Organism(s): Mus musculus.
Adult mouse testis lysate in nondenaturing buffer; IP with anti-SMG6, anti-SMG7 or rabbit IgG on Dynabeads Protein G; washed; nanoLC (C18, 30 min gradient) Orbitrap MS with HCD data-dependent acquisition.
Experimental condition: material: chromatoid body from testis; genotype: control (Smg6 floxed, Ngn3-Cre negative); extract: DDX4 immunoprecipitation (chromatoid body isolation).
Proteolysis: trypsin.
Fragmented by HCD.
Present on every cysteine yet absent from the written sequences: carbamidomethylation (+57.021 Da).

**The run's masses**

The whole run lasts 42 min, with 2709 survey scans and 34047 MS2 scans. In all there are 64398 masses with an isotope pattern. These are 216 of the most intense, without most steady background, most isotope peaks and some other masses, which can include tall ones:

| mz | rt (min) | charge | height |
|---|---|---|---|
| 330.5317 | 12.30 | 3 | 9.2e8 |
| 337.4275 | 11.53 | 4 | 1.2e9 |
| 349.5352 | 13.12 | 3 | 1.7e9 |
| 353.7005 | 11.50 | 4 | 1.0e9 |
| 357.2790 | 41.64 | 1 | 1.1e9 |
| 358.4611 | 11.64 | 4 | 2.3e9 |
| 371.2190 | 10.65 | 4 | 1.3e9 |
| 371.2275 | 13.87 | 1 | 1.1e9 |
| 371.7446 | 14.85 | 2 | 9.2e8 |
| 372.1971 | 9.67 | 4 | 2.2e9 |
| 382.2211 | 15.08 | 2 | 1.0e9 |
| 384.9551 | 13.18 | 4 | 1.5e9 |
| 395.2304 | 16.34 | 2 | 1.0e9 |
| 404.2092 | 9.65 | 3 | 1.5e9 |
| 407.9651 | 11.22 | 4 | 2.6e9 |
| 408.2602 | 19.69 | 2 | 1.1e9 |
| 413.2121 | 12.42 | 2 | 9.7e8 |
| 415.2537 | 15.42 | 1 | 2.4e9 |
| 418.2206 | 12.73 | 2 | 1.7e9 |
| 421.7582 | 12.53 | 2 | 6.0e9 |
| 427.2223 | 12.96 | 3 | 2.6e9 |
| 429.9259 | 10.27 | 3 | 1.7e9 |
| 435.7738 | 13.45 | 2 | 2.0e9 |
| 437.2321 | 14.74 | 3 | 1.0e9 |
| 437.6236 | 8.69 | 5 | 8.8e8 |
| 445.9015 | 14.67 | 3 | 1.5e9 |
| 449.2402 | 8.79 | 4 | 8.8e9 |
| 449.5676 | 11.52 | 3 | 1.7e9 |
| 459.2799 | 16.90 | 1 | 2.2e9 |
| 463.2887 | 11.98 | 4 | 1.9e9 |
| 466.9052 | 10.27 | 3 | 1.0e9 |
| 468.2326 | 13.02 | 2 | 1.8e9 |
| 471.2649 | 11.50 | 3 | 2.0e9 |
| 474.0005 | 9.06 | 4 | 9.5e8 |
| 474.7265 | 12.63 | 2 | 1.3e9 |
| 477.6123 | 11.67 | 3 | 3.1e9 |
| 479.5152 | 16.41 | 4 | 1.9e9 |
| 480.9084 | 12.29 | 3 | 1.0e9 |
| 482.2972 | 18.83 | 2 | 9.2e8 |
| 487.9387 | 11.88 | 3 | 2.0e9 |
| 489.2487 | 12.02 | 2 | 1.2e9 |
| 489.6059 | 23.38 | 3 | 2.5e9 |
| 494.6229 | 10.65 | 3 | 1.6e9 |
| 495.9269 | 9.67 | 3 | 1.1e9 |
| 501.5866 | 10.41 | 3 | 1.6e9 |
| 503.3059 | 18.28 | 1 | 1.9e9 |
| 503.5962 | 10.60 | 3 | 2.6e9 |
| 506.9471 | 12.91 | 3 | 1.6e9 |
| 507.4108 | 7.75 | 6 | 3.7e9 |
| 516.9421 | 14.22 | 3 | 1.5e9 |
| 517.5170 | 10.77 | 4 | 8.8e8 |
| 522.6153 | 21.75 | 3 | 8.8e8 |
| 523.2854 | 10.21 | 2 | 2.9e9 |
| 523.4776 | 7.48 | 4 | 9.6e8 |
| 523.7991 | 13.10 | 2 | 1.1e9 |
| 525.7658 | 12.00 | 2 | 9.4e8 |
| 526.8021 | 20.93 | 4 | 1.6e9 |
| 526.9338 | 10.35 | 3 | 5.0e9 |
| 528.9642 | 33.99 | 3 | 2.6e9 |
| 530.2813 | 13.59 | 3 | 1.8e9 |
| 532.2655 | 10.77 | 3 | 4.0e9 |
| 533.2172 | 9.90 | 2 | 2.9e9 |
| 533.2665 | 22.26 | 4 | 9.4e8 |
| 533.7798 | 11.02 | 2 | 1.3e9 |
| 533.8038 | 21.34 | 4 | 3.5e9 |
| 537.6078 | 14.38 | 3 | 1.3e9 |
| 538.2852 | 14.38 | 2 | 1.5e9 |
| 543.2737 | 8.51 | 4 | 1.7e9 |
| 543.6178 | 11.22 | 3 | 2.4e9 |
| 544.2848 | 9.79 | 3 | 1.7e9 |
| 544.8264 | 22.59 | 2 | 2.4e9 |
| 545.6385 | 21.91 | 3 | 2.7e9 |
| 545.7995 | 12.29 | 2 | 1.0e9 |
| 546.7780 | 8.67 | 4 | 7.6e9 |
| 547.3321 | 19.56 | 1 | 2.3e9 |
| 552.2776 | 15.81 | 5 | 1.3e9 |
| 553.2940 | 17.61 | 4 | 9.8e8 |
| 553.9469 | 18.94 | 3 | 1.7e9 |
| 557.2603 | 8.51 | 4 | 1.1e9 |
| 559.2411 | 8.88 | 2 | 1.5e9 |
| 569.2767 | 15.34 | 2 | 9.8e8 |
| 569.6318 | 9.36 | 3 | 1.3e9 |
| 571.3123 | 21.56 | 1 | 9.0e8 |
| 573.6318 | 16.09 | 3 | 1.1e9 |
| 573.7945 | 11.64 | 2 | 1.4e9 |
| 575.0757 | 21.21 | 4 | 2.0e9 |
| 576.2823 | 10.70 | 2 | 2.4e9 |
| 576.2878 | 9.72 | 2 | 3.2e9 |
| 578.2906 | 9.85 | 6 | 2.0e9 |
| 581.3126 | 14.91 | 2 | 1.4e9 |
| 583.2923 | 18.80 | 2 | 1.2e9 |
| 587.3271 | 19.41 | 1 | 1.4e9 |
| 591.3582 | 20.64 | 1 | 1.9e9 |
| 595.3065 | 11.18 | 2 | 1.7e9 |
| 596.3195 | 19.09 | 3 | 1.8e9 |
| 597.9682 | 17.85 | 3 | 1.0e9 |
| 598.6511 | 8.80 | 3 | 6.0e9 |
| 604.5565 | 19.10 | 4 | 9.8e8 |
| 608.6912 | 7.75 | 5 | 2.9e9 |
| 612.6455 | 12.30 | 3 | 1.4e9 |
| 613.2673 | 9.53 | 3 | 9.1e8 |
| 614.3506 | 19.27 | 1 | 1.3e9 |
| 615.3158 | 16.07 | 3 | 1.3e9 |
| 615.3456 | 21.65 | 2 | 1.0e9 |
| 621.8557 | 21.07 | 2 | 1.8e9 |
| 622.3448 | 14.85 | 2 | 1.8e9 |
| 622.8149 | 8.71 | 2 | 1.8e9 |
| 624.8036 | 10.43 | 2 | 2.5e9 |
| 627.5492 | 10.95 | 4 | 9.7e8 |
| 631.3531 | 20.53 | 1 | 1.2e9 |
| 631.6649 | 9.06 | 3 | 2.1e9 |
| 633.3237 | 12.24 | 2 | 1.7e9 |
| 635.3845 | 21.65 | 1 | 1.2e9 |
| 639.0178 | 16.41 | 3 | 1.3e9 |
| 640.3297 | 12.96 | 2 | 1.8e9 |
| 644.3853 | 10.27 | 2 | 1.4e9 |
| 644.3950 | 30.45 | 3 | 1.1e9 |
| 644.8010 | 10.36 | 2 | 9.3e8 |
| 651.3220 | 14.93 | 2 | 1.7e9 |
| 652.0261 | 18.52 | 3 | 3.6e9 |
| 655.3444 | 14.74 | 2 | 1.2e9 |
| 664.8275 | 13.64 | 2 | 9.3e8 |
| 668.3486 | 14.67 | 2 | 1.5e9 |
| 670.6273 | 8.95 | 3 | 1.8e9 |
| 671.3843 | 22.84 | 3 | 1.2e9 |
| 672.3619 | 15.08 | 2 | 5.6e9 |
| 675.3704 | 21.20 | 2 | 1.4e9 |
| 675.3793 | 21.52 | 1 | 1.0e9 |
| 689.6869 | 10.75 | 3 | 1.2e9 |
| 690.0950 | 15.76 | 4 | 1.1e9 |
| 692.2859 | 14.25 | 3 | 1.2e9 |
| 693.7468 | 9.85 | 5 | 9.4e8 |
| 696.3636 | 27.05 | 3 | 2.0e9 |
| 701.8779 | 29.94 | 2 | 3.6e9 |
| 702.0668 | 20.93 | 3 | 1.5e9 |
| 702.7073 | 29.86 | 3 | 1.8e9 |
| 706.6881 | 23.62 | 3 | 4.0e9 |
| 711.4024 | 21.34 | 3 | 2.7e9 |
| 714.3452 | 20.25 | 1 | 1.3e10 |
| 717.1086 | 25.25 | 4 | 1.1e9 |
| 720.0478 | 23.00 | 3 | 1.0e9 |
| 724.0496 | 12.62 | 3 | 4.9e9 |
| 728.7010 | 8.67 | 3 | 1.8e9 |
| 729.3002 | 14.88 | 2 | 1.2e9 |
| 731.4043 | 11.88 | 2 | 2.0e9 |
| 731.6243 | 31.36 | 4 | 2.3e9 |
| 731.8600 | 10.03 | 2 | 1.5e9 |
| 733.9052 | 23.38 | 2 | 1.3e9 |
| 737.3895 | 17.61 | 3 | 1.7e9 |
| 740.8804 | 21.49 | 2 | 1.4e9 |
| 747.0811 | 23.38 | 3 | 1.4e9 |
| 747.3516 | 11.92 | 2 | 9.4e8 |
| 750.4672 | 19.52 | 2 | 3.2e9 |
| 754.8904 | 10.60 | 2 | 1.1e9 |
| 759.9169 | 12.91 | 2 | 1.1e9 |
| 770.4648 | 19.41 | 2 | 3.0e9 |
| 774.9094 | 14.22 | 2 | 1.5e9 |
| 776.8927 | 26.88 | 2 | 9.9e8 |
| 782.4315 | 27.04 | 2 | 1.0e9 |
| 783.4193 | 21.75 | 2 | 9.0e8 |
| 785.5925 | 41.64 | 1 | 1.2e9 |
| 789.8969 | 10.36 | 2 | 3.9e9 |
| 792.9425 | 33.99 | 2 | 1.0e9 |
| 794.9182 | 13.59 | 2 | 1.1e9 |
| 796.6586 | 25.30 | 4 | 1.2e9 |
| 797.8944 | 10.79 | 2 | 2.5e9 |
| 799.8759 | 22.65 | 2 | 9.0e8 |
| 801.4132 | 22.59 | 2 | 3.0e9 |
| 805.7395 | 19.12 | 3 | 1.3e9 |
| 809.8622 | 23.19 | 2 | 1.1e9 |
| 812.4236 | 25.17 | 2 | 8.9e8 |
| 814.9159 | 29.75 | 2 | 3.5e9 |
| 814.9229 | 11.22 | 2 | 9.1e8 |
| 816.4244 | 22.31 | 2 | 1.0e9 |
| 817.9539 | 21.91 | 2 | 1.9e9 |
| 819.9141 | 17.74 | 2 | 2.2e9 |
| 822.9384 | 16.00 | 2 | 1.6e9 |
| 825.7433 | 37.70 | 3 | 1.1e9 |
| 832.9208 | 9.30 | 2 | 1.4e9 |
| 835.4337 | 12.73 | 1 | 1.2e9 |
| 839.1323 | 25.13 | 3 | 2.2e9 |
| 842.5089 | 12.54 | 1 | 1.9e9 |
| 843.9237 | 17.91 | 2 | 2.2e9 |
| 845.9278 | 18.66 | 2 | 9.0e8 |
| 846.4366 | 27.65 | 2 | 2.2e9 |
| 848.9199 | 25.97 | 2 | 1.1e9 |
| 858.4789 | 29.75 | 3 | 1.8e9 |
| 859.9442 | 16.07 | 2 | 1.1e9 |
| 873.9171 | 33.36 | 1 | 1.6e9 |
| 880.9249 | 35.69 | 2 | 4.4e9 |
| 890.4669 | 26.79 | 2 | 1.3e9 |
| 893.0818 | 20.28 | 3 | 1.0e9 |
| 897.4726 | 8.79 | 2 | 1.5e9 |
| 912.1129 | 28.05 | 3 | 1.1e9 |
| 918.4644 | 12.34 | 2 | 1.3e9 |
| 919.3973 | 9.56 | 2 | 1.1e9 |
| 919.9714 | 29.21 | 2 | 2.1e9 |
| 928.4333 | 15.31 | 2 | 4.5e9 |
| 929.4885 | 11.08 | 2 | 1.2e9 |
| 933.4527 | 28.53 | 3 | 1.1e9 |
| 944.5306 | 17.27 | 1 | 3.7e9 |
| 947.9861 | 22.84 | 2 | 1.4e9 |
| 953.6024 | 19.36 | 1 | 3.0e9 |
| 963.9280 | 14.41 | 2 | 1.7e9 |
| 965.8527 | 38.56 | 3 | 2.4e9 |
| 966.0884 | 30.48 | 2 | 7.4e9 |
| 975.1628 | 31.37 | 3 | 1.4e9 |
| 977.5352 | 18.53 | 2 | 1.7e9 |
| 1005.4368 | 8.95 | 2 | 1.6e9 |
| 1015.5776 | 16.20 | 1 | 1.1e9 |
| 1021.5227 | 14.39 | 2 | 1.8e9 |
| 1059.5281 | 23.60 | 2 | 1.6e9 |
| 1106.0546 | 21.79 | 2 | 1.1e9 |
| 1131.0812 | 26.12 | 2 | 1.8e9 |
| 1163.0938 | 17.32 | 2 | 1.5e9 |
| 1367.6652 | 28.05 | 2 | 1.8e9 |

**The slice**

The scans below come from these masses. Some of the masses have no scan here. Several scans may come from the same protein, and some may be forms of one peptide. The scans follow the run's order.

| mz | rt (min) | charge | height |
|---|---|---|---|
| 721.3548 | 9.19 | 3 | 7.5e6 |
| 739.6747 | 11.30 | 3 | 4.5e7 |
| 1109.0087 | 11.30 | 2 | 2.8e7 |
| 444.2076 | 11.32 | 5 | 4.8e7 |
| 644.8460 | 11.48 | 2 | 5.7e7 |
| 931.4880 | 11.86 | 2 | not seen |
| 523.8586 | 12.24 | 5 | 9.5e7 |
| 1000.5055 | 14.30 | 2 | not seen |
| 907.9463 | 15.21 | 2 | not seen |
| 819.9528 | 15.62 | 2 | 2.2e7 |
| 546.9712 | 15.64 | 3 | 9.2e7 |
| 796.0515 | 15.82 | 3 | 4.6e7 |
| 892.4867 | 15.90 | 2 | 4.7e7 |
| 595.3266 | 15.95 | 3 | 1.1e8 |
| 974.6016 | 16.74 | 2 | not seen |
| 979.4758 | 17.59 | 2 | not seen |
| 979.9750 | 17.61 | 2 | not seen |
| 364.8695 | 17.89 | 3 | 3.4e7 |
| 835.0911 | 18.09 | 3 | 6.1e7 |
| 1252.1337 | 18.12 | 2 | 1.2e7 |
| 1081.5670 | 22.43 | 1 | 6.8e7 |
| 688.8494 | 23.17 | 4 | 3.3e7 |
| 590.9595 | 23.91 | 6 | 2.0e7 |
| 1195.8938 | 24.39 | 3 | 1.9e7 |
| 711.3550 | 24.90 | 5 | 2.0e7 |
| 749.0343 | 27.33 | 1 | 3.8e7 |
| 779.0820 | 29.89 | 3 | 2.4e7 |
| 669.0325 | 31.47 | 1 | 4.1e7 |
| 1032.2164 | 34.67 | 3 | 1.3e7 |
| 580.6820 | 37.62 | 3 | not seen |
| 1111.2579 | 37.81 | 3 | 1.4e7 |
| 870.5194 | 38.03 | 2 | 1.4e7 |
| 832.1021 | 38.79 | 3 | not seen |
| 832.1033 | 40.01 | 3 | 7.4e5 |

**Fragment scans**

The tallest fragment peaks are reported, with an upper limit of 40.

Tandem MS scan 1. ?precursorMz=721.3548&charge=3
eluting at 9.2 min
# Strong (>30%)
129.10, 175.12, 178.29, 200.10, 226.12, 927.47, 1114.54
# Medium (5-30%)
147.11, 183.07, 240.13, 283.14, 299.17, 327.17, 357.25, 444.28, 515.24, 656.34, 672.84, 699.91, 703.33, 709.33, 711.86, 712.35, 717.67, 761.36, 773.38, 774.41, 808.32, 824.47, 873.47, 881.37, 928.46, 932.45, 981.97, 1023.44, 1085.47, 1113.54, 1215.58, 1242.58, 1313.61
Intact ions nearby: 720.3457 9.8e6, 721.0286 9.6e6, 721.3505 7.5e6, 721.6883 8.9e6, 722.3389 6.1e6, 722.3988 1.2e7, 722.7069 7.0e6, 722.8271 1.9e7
What each peak is:
175.12: y1
183.07: b2-NH3
200.10: b2
299.17: b3
808.32: y6
932.45: y16²⁺
981.97: y17²⁺
1023.44: y8
Proposed peptide: AQVAEKEAALQSKESECQR (good)
Protein: FYVE and coiled-coil domain-containing protein 1 (Fyco1, Q8VDC1)

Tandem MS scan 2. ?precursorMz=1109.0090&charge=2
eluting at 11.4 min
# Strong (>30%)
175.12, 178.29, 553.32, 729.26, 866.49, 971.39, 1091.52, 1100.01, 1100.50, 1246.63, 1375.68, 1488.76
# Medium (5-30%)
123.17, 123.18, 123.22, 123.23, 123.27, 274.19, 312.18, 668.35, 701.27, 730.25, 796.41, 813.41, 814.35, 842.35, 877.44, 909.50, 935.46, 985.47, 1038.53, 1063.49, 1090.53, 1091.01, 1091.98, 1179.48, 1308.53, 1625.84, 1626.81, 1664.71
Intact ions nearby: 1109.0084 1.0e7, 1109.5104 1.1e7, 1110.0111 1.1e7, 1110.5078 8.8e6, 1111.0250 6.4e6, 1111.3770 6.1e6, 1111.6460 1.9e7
What each peak is:
175.12: y1
312.18: y2
553.32: y4
668.35: y5
701.27: a7
729.26: b7
796.41: y6
813.41: y13²⁺
814.35: a8
842.35: b8
877.44: y15²⁺
909.50: y7
971.39: b9
985.47: y17²⁺
1038.53: y8
1100.01: precursor-H2O²⁺
1100.50: precursor-NH3²⁺
1179.48: b11
1246.63: y10
1308.53: b12
1375.68: y11
1488.76: y12
1625.84: y13
1664.71: b15
Proposed peptide: CSSEGAHLEHAELQDQLHR (firm)
Protein: FYVE and coiled-coil domain-containing protein 1 (Fyco1, Q8VDC1)

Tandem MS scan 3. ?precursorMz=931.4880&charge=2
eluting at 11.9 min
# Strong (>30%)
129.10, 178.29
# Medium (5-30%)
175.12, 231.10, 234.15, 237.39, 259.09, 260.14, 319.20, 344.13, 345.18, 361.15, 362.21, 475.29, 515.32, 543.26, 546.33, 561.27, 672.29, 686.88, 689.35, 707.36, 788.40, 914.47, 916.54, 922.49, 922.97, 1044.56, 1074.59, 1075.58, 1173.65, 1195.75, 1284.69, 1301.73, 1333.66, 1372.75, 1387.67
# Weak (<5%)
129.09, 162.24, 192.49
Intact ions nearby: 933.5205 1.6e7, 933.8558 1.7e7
What each peak is:
129.10: y1-H2O
231.10: b2
234.15: y2
260.14: int MK
344.13: b3-H2O
345.18: y3-NH3
362.21: y3
475.29: y4
543.26: b5-H2O
546.33: y5
561.27: b5
672.29: b6-NH3
686.88: y13²⁺
788.40: b7
922.49: precursor-H2O²⁺
922.97: precursor-NH3²⁺
1074.59: y10
1173.65: y11
1284.69: y12-NH3
1301.73: y12
1372.75: y13
1387.67: b13
Proposed peptide: ETMKAQVAEKEAALQSK (firm)
Protein: FYVE and coiled-coil domain-containing protein 1 (Fyco1, Q8VDC1)

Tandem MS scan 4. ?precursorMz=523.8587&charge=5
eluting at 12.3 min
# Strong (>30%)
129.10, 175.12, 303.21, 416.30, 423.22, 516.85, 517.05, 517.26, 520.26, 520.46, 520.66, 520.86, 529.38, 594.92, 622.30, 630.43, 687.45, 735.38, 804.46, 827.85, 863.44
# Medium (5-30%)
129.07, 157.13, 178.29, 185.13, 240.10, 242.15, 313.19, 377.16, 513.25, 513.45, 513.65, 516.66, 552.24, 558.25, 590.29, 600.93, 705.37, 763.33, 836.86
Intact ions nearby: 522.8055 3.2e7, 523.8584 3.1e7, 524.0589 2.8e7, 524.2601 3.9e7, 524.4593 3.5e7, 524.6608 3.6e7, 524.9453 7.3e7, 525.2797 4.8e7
What each peak is:
175.12: y1
242.15: int LAG
423.22: b7-H2O²⁺
520.26: precursor-H2O⁵⁺
520.46: precursor-NH3⁵⁺
520.66: precursor-NH3⁵⁺ 13C
520.86: precursor-NH3⁵⁺ 13C2
622.30: y5
735.38: b6
863.44: b7
Proposed peptide: KCLAVYQPEEATNFTLAGCVSTR (tentative)
Protein: CCN family member 4 (Ccn4, O54775), if the peptide is right

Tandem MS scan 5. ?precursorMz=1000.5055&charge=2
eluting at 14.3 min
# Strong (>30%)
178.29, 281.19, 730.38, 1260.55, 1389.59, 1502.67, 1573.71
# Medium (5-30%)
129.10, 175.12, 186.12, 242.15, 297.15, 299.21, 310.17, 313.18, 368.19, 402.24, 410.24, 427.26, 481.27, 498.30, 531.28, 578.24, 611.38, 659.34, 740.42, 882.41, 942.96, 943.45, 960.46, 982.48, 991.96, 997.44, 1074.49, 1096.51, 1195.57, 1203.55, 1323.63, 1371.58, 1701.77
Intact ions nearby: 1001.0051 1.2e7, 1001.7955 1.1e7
What each peak is:
175.12: y1
186.12: b2
281.19: b3-H2O
299.21: b3
313.18: int LQA
402.24: y3
410.24: b4-NH3
427.26: b4
481.27: b5-NH3
498.30: b5
531.28: y4
611.38: b6
659.34: y5
730.38: y6
740.42: b7
943.45: y8-NH3
960.46: y8
991.96: precursor-NH3²⁺
1074.49: y9
1203.55: y10
1260.55: y11
1323.63: b13-H2O
1371.58: y12-H2O
1389.59: y12
1502.67: y13
1573.71: y14
1701.77: y15
Proposed peptide: GKLQALEGENTEAQELNR (firm)
Protein: FYVE and coiled-coil domain-containing protein 1 (Fyco1, Q8VDC1)

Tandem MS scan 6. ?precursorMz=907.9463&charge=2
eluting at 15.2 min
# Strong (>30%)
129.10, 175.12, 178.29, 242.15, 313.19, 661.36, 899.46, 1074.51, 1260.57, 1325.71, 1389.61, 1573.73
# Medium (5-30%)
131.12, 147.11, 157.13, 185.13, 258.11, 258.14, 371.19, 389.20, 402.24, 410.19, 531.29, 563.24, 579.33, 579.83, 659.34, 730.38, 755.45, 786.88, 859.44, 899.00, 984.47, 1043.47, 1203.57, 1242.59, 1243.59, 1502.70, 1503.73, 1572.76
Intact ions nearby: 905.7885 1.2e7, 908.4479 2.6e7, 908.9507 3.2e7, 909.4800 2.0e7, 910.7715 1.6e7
Against scan 5, this peptide measures about 185.12 Da lighter. The peaks in common include scan 5's y4, y5, y6, y9, y11, y12, y13 and y14. Moved by the same mass: that scan's b4 to 242.15 (b2 here), b5 to 313.19 (b3 here).
What each peak is:
157.13: int AL-CO
175.12: y1
185.13: int AL
242.15: b2
313.19: b3
371.19: int QEL
402.24: y3
531.29: y4
659.34: y5
730.38: y6
859.44: y7
1074.51: y9
1203.57: y10
1260.57: y11
1389.61: y12
1502.70: y13
1573.73: y14
Proposed peptide: LQALEGENTEAQELNR (firm)
Protein: FYVE and coiled-coil domain-containing protein 1 (Fyco1, Q8VDC1)

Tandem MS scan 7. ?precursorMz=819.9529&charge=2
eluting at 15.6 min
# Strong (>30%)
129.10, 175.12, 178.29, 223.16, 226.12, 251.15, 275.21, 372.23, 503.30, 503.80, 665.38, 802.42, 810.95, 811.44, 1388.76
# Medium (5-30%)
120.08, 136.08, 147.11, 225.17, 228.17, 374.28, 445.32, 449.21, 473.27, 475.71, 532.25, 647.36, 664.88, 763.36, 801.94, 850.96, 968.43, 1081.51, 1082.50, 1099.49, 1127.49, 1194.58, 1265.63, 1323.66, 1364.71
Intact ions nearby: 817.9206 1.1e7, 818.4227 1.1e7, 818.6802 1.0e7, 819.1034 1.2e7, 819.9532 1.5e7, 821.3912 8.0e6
What each peak is:
129.10: y1-H2O
147.11: y1
223.16: a2
228.17: int VK
251.15: b2
275.21: y2
374.28: y3
445.32: y4
475.71: b9-H2O²⁺
810.95: precursor-H2O²⁺
811.44: precursor-NH3²⁺
968.43: b9
1081.51: b10
1265.63: b12
1364.71: b13
1388.76: y13
Proposed peptide: HLGNQMEASLLAVKK (firm)
Protein: FYVE and coiled-coil domain-containing protein 1 (Fyco1, Q8VDC1)

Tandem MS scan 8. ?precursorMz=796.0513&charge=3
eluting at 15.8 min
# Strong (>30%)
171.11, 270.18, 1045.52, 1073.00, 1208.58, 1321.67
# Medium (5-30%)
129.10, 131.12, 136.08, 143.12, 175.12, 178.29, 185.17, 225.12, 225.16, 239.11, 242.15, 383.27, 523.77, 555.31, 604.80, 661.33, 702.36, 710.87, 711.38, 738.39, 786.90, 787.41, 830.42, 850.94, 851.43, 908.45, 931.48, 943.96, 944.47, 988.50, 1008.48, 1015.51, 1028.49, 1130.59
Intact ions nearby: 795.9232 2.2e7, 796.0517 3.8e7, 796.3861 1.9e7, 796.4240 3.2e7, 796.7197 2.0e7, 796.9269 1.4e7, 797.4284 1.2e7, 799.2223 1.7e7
What each peak is:
175.12: y1
225.12: b2-NH3
242.15: b2
786.90: y13²⁺
787.41: y13²⁺ 13C
850.94: y14²⁺
908.45: y15²⁺
943.96: y16²⁺
944.47: y8
1008.48: y17²⁺
1015.51: y9
1073.00: y18²⁺
Proposed peptide: LQEEADQCRLQAEAQAQELR (good)
Protein: FYVE and coiled-coil domain-containing protein 1 (Fyco1, Q8VDC1)
Further peaks fit a co-eluting peptide: AVVIYGGTQFGHSVR (2+), giving b2 171.11, b3 270.18, b4 383.27, y6 702.36, y7 830.42, y9 988.50, y10 1045.52, y11 1208.58, y12 1321.67

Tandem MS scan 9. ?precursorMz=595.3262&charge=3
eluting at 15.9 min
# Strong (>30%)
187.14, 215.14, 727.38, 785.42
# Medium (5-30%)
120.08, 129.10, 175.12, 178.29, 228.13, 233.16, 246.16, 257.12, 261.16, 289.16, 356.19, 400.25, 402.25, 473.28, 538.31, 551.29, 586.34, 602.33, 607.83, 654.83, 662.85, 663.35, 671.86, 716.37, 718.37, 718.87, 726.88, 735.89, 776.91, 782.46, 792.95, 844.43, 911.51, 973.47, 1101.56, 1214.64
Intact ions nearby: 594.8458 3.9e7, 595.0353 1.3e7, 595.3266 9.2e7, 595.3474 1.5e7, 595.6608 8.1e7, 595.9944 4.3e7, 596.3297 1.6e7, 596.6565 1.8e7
What each peak is:
175.12: y1
187.14: a2
215.14: b2
228.13: int VQ
257.12: int QQ
289.16: y2
356.19: int VQQ
402.25: y3
473.28: y4
551.29: y9²⁺
602.33: y5
607.83: y10²⁺
662.85: y11-H2O²⁺
663.35: y11-NH3²⁺
671.86: y11²⁺
716.37: y6
726.88: y12-H2O²⁺
727.38: y12-NH3²⁺
735.89: y12²⁺
776.91: y13-NH3²⁺
785.42: y13²⁺
844.43: y7
973.47: y8
1101.56: y9
1214.64: y10
Proposed peptide: TLVQQLKEQNEALNR (firm)
Protein: FYVE and coiled-coil domain-containing protein 1 (Fyco1, Q8VDC1)

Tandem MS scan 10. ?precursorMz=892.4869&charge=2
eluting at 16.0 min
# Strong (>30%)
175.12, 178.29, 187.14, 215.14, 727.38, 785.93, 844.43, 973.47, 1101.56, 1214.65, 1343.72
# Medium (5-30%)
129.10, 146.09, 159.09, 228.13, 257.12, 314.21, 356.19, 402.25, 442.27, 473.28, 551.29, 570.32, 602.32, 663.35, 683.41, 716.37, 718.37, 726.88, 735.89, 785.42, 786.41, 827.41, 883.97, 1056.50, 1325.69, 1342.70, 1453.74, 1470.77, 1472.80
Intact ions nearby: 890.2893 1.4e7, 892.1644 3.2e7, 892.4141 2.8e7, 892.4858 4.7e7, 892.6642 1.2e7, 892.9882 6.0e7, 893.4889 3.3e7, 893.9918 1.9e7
Same neutral mass as scan 9, in a different charge state and at about the same time. Recurring here: scan 9's y6, y7, y8, y9, y9²⁺, y10, y12²⁺ and y13²⁺.
What each peak is:
175.12: y1
187.14: a2
215.14: b2
228.13: int VQ
257.12: int QQ
314.21: b3
356.19: int VQQ
402.25: y3
442.27: b4
473.28: y4
551.29: y9²⁺
570.32: b5
602.32: y5
663.35: y11-NH3²⁺
683.41: b6
716.37: y6
726.88: y12-H2O²⁺
727.38: y12-NH3²⁺
735.89: y12²⁺
785.42: y13²⁺
785.93: y13²⁺ 13C
844.43: y7
883.97: precursor-NH3²⁺
973.47: y8
1101.56: y9
1214.65: y10
1325.69: y11-NH3
1342.70: y11
1343.72: y11 13C
1453.74: y12-NH3
1470.77: y12
Proposed peptide: TLVQQLKEQNEALNR (firm)
Protein: FYVE and coiled-coil domain-containing protein 1 (Fyco1, Q8VDC1)

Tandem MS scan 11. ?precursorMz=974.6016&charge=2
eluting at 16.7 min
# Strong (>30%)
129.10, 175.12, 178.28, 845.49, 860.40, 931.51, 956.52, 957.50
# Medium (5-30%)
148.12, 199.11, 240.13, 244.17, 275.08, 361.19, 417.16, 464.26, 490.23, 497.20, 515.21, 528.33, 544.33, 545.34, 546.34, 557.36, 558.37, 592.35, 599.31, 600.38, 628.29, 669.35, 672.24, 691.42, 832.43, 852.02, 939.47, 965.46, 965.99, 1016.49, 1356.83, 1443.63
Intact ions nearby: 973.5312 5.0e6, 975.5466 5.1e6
What each peak is:
129.10: y1-H2O
464.26: b4
544.33: b10-H2O²⁺
592.35: b5
691.42: b6
852.02: b15²⁺
1356.83: y12
Proposed peptide: LNVHKVTVLTLQDKIVK (good)
Protein: SUMO-activating enzyme subunit 2 (Uba2, Q9Z1F9)

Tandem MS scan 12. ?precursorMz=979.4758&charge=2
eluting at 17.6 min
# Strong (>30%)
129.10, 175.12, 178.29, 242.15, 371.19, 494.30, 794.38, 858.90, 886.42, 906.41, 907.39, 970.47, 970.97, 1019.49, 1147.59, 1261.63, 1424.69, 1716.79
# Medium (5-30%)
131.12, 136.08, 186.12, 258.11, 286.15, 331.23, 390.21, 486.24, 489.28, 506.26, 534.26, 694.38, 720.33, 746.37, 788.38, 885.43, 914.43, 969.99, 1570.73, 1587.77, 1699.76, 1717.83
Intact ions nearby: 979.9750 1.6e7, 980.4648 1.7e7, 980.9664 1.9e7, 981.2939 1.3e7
What each peak is:
136.08: immonium Y
175.12: y1
242.15: b2
258.11: int QE
371.19: b3
390.21: y3
489.28: y4
506.26: a4
534.26: b4
794.38: y12²⁺
858.90: y13²⁺
906.41: y7
914.43: y14-NH3²⁺
970.47: precursor-H2O²⁺
970.97: precursor-NH3²⁺
1019.49: y8
1147.59: y9
1261.63: y10
1424.69: y11
1570.73: y12-NH3
1587.77: y12
1699.76: y13-NH3
1716.79: y13
Proposed peptide: IQEYYNKLCQEVTNR (firm)
Protein: FYVE and coiled-coil domain-containing protein 1 (Fyco1, Q8VDC1)

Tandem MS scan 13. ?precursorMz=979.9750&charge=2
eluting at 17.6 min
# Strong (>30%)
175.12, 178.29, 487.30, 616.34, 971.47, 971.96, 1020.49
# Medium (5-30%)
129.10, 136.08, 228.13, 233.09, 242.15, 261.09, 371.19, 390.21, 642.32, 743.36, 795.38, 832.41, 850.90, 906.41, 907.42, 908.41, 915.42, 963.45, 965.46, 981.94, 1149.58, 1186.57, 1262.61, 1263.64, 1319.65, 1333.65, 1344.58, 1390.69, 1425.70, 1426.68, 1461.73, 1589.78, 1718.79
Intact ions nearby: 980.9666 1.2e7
What each peak is:
136.08: immonium Y
175.12: y1
242.15: b2
371.19: b3
390.21: y3
906.41: y7
1262.61: y10
Proposed peptide: IQEYYN(+0.98)KLCQEVTNR (speculative) / IQEYYNKLCQEVTNR isolated at M+1 (speculative)
Protein: FYVE and coiled-coil domain-containing protein 1 (Fyco1, Q8VDC1), if the peptide is right

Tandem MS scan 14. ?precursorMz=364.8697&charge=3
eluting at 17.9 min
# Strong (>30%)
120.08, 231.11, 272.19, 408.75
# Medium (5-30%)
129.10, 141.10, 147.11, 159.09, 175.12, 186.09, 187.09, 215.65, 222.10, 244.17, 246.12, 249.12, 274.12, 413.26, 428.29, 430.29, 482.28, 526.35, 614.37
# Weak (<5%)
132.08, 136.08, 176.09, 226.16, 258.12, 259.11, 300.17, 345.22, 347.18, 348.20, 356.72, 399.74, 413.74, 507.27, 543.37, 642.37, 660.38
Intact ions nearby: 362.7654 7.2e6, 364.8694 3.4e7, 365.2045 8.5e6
What each peak is:
120.08: immonium F
159.09: immonium W
175.12: y1
215.65: y3²⁺
246.12: int SW-CO
249.12: a2
259.11: b2-H2O
272.19: y4²⁺
274.12: int SW
300.17: int WI
356.72: y5-NH3²⁺
399.74: y6-H2O²⁺
408.75: y6²⁺
413.26: y3-NH3
430.29: y3
482.28: y7²⁺
526.35: y4-NH3
543.37: y4
Proposed peptide: EFSWIVRR (firm)
Protein: FYVE and coiled-coil domain-containing protein 1 (Fyco1, Q8VDC1)

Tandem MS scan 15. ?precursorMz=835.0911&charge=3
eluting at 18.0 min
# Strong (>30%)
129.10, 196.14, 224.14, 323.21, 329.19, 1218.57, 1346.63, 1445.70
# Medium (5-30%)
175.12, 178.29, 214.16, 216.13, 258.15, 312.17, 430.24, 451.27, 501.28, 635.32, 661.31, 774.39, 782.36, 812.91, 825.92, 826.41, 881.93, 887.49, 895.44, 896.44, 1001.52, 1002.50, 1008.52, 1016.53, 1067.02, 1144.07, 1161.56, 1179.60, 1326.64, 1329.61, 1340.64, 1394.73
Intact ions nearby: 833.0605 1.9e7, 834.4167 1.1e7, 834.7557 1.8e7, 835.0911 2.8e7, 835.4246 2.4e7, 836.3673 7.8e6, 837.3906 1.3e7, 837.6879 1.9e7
What each peak is:
129.10: a2
175.12: y1
258.15: b3
635.32: y11²⁺
881.93: y16²⁺
1002.50: y18²⁺
1067.02: y19²⁺
1326.64: y12
1445.70: y13-H2O
Proposed peptide: VGTLEQLAEVHGPPQSAEMPEKR (good)
Protein: FYVE and coiled-coil domain-containing protein 1 (Fyco1, Q8VDC1)

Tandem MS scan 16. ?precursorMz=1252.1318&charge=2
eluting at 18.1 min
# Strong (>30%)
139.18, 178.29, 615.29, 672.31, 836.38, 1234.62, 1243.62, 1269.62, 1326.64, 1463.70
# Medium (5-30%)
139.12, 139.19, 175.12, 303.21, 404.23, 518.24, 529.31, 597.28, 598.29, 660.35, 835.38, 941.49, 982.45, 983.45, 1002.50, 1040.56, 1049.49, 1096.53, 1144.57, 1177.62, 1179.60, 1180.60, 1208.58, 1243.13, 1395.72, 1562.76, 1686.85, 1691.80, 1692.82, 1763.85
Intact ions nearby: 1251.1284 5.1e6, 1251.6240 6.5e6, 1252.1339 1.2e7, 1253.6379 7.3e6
Same neutral mass as scan 15, in a different charge state and at about the same time. Shared peaks include that scan's y1, y12 and y18²⁺.
What each peak is:
175.12: y1
303.21: y2
529.31: y4
660.35: y5
941.49: b9
1002.50: y18²⁺
1040.56: b10
1177.62: b11
1234.62: b12
1243.13: precursor-H2O²⁺
1243.62: precursor-NH3²⁺
1269.62: y11
1326.64: y12
1463.70: y13
1562.76: y14
1691.80: y15
Proposed peptide: VGTLEQLAEVHGPPQSAEMPEKR (good)
Protein: FYVE and coiled-coil domain-containing protein 1 (Fyco1, Q8VDC1)

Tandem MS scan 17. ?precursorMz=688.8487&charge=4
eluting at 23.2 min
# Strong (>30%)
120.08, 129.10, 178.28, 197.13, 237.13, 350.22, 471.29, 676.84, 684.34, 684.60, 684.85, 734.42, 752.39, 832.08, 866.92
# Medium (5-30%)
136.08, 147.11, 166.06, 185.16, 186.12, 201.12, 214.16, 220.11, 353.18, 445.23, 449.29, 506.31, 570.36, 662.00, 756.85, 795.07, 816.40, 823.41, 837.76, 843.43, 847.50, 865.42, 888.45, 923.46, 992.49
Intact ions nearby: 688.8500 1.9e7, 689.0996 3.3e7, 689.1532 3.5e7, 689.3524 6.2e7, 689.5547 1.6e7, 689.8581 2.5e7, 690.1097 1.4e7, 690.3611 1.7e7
What each peak is:
129.10: y1-H2O
147.11: y1
214.16: a2
353.18: b3-NH3
445.23: b8-H2O²⁺
684.34: precursor-H2O⁴⁺
684.60: precursor-NH3⁴⁺
684.85: precursor-NH3⁴⁺ 13C
752.39: b7-H2O
795.07: y21³⁺
823.41: y14²⁺
837.76: y22³⁺
866.92: y15²⁺
888.45: y7
923.46: y16²⁺
Proposed peptide: QLQESLAHLSSVEEELAEARQQEK (good)
Protein: FYVE and coiled-coil domain-containing protein 1 (Fyco1, Q8VDC1)
Further peaks fit a co-eluting peptide: VHLVGIDIFTGKKYEDICPSTHNMDVPNIK (5+), giving b2 237.13, b3 350.22, b4 449.29, y4 471.29, b5 506.31, y5 570.36, b7 734.42, b8 847.50

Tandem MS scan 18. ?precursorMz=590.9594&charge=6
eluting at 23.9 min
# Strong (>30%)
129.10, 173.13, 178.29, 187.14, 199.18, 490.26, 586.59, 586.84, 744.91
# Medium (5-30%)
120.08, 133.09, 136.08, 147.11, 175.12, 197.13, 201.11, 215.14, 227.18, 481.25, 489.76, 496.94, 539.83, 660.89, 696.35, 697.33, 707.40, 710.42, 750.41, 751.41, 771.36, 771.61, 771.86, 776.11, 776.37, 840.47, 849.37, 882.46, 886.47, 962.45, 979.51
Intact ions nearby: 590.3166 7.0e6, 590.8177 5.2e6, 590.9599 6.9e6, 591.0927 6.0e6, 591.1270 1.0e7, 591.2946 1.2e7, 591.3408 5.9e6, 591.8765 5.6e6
What each peak is:
120.08: immonium F
136.08: immonium Y
175.12: y1
199.18: a2
227.18: b2
696.35: y11²⁺
849.37: y6
962.45: y7
Proposed peptide: LITLEEEMTKYKPESDELTAEKITEFCHR (tentative)
Protein: Protein disulfide-isomerase (P4hb, P09103), if the peptide is right

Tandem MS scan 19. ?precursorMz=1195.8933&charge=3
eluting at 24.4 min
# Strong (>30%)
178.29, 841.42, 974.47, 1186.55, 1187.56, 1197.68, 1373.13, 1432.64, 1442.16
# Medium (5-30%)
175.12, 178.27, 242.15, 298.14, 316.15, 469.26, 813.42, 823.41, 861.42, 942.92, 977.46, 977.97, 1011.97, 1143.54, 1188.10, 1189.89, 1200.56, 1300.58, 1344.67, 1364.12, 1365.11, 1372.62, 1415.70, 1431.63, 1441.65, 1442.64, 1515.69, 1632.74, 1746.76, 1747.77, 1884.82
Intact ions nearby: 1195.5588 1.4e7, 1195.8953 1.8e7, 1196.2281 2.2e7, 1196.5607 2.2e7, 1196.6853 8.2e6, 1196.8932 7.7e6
What each peak is:
175.12: y1
242.15: int LQ
298.14: b3-H2O
316.15: b3
469.26: y3
813.42: a7
823.41: b7-H2O
841.42: b7
942.92: y15²⁺
974.47: y7
977.46: b17²⁺
977.97: b17²⁺ 13C
1011.97: b18-H2O²⁺
1186.55: y9
1187.56: y9 13C
1189.89: precursor-H2O³⁺
1200.56: b21²⁺
1364.12: y23-H2O²⁺
1373.13: y23²⁺
1432.64: y11
1441.65: y24²⁺
1442.16: y24²⁺ 13C
1632.74: y13
1747.77: y14
1884.82: y15
Proposed peptide: ESVLQFHPQANIEAHHDSIMN(+0.98)PDYNVEFFR (speculative)
Protein: SUMO-activating enzyme subunit 2 (Uba2, Q9Z1F9), if the peptide is right

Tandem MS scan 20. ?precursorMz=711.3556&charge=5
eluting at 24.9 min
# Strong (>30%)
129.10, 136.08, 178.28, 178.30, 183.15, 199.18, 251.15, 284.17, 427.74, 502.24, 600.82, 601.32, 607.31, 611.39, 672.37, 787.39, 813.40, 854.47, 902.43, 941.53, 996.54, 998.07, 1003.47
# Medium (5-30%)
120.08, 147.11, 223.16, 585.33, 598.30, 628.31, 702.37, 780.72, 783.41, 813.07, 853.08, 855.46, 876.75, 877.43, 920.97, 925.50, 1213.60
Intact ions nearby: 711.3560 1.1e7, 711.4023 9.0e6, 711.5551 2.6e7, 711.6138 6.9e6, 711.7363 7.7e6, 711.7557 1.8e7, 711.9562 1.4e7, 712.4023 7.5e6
What each peak is:
120.08: immonium F
129.10: y1-H2O
147.11: y1
199.18: a2
223.16: int LH-CO
251.15: int LH
284.17: y2
427.74: b7²⁺
502.24: y9²⁺
585.33: y5
598.30: y11-H2O²⁺
607.31: y11²⁺
611.39: b5
672.37: y6
780.72: b21³⁺
787.39: y7
813.07: b22³⁺
813.40: b22³⁺ 13C
853.08: y23³⁺
854.47: b7
876.75: y24³⁺
902.43: y8
925.50: b8
996.54: b9
1003.47: y9
1213.60: y11
Proposed peptide: IIRDLQDAATELSHEFKEGGEPITDDSTSLHK (good)
Protein: FYVE and coiled-coil domain-containing protein 1 (Fyco1, Q8VDC1)

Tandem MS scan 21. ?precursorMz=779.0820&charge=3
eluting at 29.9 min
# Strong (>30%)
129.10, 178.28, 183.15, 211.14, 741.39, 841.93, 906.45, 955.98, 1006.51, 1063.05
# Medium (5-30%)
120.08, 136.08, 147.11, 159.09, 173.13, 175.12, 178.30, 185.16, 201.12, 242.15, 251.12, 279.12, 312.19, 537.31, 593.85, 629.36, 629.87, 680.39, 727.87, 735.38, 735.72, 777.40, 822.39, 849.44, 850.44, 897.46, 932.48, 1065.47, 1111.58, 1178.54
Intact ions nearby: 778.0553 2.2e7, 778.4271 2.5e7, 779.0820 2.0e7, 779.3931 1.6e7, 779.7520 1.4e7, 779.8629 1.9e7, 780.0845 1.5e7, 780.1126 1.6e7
What each peak is:
120.08: immonium F
173.13: int TV-CO
175.12: y1
183.15: a2
201.12: int TV
211.14: b2
312.19: int PLT
727.87: y13²⁺
741.39: y20³⁺
777.40: y14²⁺
841.93: y15²⁺
906.45: y16²⁺
955.98: y17²⁺
1006.51: y18²⁺
1063.05: y19²⁺
1111.58: y20²⁺
Proposed peptide: LPLTVEEVASFGEGSRELFVR (good)
Protein: FYVE and coiled-coil domain-containing protein 1 (Fyco1, Q8VDC1)

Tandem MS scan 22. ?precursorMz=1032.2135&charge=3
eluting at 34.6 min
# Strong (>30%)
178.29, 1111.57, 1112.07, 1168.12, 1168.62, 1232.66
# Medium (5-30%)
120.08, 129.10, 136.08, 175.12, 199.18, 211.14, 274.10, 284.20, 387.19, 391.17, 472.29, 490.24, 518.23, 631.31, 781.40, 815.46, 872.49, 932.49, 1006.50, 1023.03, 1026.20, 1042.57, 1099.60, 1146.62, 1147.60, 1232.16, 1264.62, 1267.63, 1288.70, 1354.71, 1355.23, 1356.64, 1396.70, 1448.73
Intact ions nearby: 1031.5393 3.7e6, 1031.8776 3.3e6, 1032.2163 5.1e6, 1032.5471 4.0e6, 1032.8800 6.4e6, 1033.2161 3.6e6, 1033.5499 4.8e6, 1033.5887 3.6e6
What each peak is:
120.08: immonium F
175.12: y1
274.10: b3
387.19: b4
518.23: b5
631.31: b6
872.49: b8
1006.50: y18²⁺
1026.20: precursor-NH3³⁺
1111.57: y20²⁺
1112.07: y20²⁺ 13C
1168.12: y21²⁺
1168.62: y21²⁺ 13C
1232.16: y22²⁺
1232.66: y22²⁺ 13C
1288.70: y23²⁺
Proposed peptide: SGELMIKLPLTVEEVASFGEGSRELFVR isolated at M+1 (good)
Protein: FYVE and coiled-coil domain-containing protein 1 (Fyco1, Q8VDC1)

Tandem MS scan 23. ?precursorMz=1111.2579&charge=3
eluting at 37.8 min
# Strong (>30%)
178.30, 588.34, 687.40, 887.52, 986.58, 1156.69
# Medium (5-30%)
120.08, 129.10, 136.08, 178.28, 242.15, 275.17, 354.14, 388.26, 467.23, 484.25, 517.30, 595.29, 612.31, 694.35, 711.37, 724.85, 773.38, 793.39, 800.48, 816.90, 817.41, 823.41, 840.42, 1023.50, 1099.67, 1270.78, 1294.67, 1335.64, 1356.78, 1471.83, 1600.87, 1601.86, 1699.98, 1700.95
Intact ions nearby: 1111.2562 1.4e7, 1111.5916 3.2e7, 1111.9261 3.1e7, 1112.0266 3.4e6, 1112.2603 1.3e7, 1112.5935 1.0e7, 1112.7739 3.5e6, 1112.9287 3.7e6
What each peak is:
129.10: y1-H2O
136.08: immonium Y
242.15: int QL
275.17: y2
354.14: b4-NH3
388.26: y3
467.23: b5-NH3
484.25: b5
517.30: y4
588.34: y5
595.29: b6-NH3
612.31: b6
687.40: y6
694.35: b7-NH3
711.37: b7
724.85: b13²⁺
800.48: y7
816.90: b15²⁺
817.41: b15²⁺ 13C
823.41: b8-NH3
840.42: b8
887.52: y8
986.58: y9
1023.50: b19-NH3²⁺
1099.67: y10
1156.69: y11
1471.83: y14
1600.87: y15
Proposed peptide: QGGQLQVEKEMGYLAVEDSIGLVSLVAELQK (firm)
Protein: FYVE and coiled-coil domain-containing protein 1 (Fyco1, Q8VDC1)

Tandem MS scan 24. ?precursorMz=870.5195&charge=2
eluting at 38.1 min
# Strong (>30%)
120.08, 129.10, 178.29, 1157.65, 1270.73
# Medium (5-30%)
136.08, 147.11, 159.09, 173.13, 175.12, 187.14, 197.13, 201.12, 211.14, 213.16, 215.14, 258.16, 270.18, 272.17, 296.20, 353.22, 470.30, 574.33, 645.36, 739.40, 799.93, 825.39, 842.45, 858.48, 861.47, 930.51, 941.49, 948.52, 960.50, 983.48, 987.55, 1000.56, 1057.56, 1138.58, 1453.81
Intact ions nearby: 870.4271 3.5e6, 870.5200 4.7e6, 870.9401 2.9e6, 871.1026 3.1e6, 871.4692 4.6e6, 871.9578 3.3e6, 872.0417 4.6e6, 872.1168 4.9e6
What each peak is:
173.13: a2
175.12: y1
201.12: b2
270.18: int LGV
296.20: b3-H2O
353.22: b4-H2O
470.30: b5
987.55: y9
1157.65: y11
1270.73: y12
Proposed peptide: SLLGVLGIEAALDSLIR (good)
Protein: Centromere protein P (Cenpp, Q9CZ92)

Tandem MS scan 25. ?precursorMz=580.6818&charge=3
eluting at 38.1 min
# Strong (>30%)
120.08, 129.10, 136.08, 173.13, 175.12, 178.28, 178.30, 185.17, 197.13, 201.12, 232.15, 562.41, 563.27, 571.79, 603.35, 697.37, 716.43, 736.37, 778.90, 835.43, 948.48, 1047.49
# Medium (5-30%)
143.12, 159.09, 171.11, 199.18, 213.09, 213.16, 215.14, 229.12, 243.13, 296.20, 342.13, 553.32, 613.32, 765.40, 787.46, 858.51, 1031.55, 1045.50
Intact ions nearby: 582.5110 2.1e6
What each peak is:
173.13: a2
175.12: y1
201.12: b2
296.20: b3-H2O
603.35: y5
716.43: y6
787.46: y7
858.51: y8
Proposed peptide: SLLGVLGIEAALDSLIR (good)
Protein: Centromere protein P (Cenpp, Q9CZ92)

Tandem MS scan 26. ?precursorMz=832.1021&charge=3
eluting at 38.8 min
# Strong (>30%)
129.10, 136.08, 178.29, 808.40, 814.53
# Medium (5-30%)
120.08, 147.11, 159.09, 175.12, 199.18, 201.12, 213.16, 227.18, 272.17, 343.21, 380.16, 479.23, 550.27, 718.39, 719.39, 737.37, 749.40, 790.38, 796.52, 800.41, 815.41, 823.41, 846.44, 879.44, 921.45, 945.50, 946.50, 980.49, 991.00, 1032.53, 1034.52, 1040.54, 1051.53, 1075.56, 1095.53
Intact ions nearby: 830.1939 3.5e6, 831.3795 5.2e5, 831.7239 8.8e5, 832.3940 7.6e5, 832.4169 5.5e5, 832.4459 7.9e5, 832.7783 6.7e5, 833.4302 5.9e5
What each peak is:
120.08: immonium F
136.08: immonium Y
175.12: y1
201.12: b2
272.17: y2
343.21: y3
718.39: y6
800.41: b8
846.44: y7
945.50: y8
980.49: y17-H2O²⁺
Proposed peptide: LSSDIVGQLYELTEVQFDLAPR isolated at M+1 (good)
Protein: FYVE and coiled-coil domain-containing protein 1 (Fyco1, Q8VDC1)

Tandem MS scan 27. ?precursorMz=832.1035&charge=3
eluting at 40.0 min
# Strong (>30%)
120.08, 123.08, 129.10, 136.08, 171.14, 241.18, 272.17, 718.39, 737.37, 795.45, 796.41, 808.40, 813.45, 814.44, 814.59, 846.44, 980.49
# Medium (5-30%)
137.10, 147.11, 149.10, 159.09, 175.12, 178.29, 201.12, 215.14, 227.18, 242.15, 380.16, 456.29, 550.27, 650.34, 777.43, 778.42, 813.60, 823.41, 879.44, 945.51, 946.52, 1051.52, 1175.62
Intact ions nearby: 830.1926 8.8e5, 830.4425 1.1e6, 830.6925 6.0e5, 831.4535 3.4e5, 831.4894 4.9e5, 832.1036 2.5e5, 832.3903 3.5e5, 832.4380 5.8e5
What each peak is:
120.08: immonium F
136.08: immonium Y
175.12: y1
201.12: b2
272.17: y2
456.29: y4
718.39: y6
846.44: y7
945.51: y8
946.52: y8 13C
1175.62: y10
Proposed peptide: LSSDIVGQLYELTEVQFDLAPR isolated at M+1 (good)
Protein: FYVE and coiled-coil domain-containing protein 1 (Fyco1, Q8VDC1)

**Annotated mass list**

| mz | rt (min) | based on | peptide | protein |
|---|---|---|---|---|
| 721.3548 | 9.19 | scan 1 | AQVAEKEAALQSKESECQR | Fyco1 |
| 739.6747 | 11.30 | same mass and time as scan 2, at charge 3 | CSSEGAHLEHAELQDQLHR | Fyco1 |
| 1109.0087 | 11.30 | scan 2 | CSSEGAHLEHAELQDQLHR | Fyco1 |
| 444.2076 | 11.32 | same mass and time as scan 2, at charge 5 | CSSEGAHLEHAELQDQLHR | Fyco1 |
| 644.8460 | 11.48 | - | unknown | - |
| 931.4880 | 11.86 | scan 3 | ETMKAQVAEKEAALQSK | Fyco1 |
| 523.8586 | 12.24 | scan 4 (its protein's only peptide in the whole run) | KCLAVYQPEEATNFTLAGCVSTR (uncertain) | Ccn4, if the peptide is right (rests on one peptide) |
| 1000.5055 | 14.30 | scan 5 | GKLQALEGENTEAQELNR | Fyco1 |
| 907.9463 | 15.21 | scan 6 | LQALEGENTEAQELNR | Fyco1 |
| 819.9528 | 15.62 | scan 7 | HLGNQMEASLLAVKK | Fyco1 |
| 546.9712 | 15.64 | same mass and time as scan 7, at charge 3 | HLGNQMEASLLAVKK | Fyco1 |
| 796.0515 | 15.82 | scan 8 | LQEEADQCRLQAEAQAQELR | Fyco1 |
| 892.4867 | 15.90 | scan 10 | TLVQQLKEQNEALNR | Fyco1 |
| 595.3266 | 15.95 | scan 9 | TLVQQLKEQNEALNR | Fyco1 |
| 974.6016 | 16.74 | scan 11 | LNVHKVTVLTLQDKIVK | Uba2 |
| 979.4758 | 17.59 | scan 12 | IQEYYNKLCQEVTNR | Fyco1 |
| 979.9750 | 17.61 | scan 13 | IQEYYN(+0.98)KLCQEVTNR (only a guess) | Fyco1, if the peptide is right |
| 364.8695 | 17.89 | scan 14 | EFSWIVRR | Fyco1 |
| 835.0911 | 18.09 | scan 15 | VGTLEQLAEVHGPPQSAEMPEKR | Fyco1 |
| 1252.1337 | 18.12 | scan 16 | VGTLEQLAEVHGPPQSAEMPEKR | Fyco1 |
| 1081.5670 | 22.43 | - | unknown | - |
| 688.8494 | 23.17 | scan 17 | QLQESLAHLSSVEEELAEARQQEK | Fyco1 |
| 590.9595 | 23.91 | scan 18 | LITLEEEMTKYKPESDELTAEKITEFCHR (uncertain) | P4hb, if the peptide is right |
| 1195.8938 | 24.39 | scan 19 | ESVLQFHPQANIEAHHDSIMN(+0.98)PDYNVEFFR (only a guess) | Uba2, if the peptide is right |
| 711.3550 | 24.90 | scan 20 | IIRDLQDAATELSHEFKEGGEPITDDSTSLHK | Fyco1 |
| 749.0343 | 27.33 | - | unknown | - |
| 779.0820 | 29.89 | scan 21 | LPLTVEEVASFGEGSRELFVR | Fyco1 |
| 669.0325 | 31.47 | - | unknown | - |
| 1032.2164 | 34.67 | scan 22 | SGELMIKLPLTVEEVASFGEGSRELFVR isolated at M+1 | Fyco1 |
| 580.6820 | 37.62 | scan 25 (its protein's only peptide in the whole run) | SLLGVLGIEAALDSLIR | Cenpp (rests on one peptide) |
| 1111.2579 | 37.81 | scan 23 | QGGQLQVEKEMGYLAVEDSIGLVSLVAELQK | Fyco1 |
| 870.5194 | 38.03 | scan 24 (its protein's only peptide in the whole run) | SLLGVLGIEAALDSLIR | Cenpp (rests on one peptide) |
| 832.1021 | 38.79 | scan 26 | LSSDIVGQLYELTEVQFDLAPR isolated at M+1 | Fyco1 |
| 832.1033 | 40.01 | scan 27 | LSSDIVGQLYELTEVQFDLAPR isolated at M+1 | Fyco1 |

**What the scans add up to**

- Scans 1, 2, 3, 5, 6, 7, 8, 9, 10, 12, 14, 15, 16, 17, 20, 21, 22, 23, 26 and 27: 17 peptides of FYVE and coiled-coil domain-containing protein 1 (Fyco1, Q8VDC1). These scans cover residues 13-44, 146-167, 270-300, 396-413, 463-486, 541-563, 636-650, 653-695, 784-798, 841-859, 1061-1075, 1144-1151 and 1302-1329 of its 1437 residues. Scan 13 may belong here too.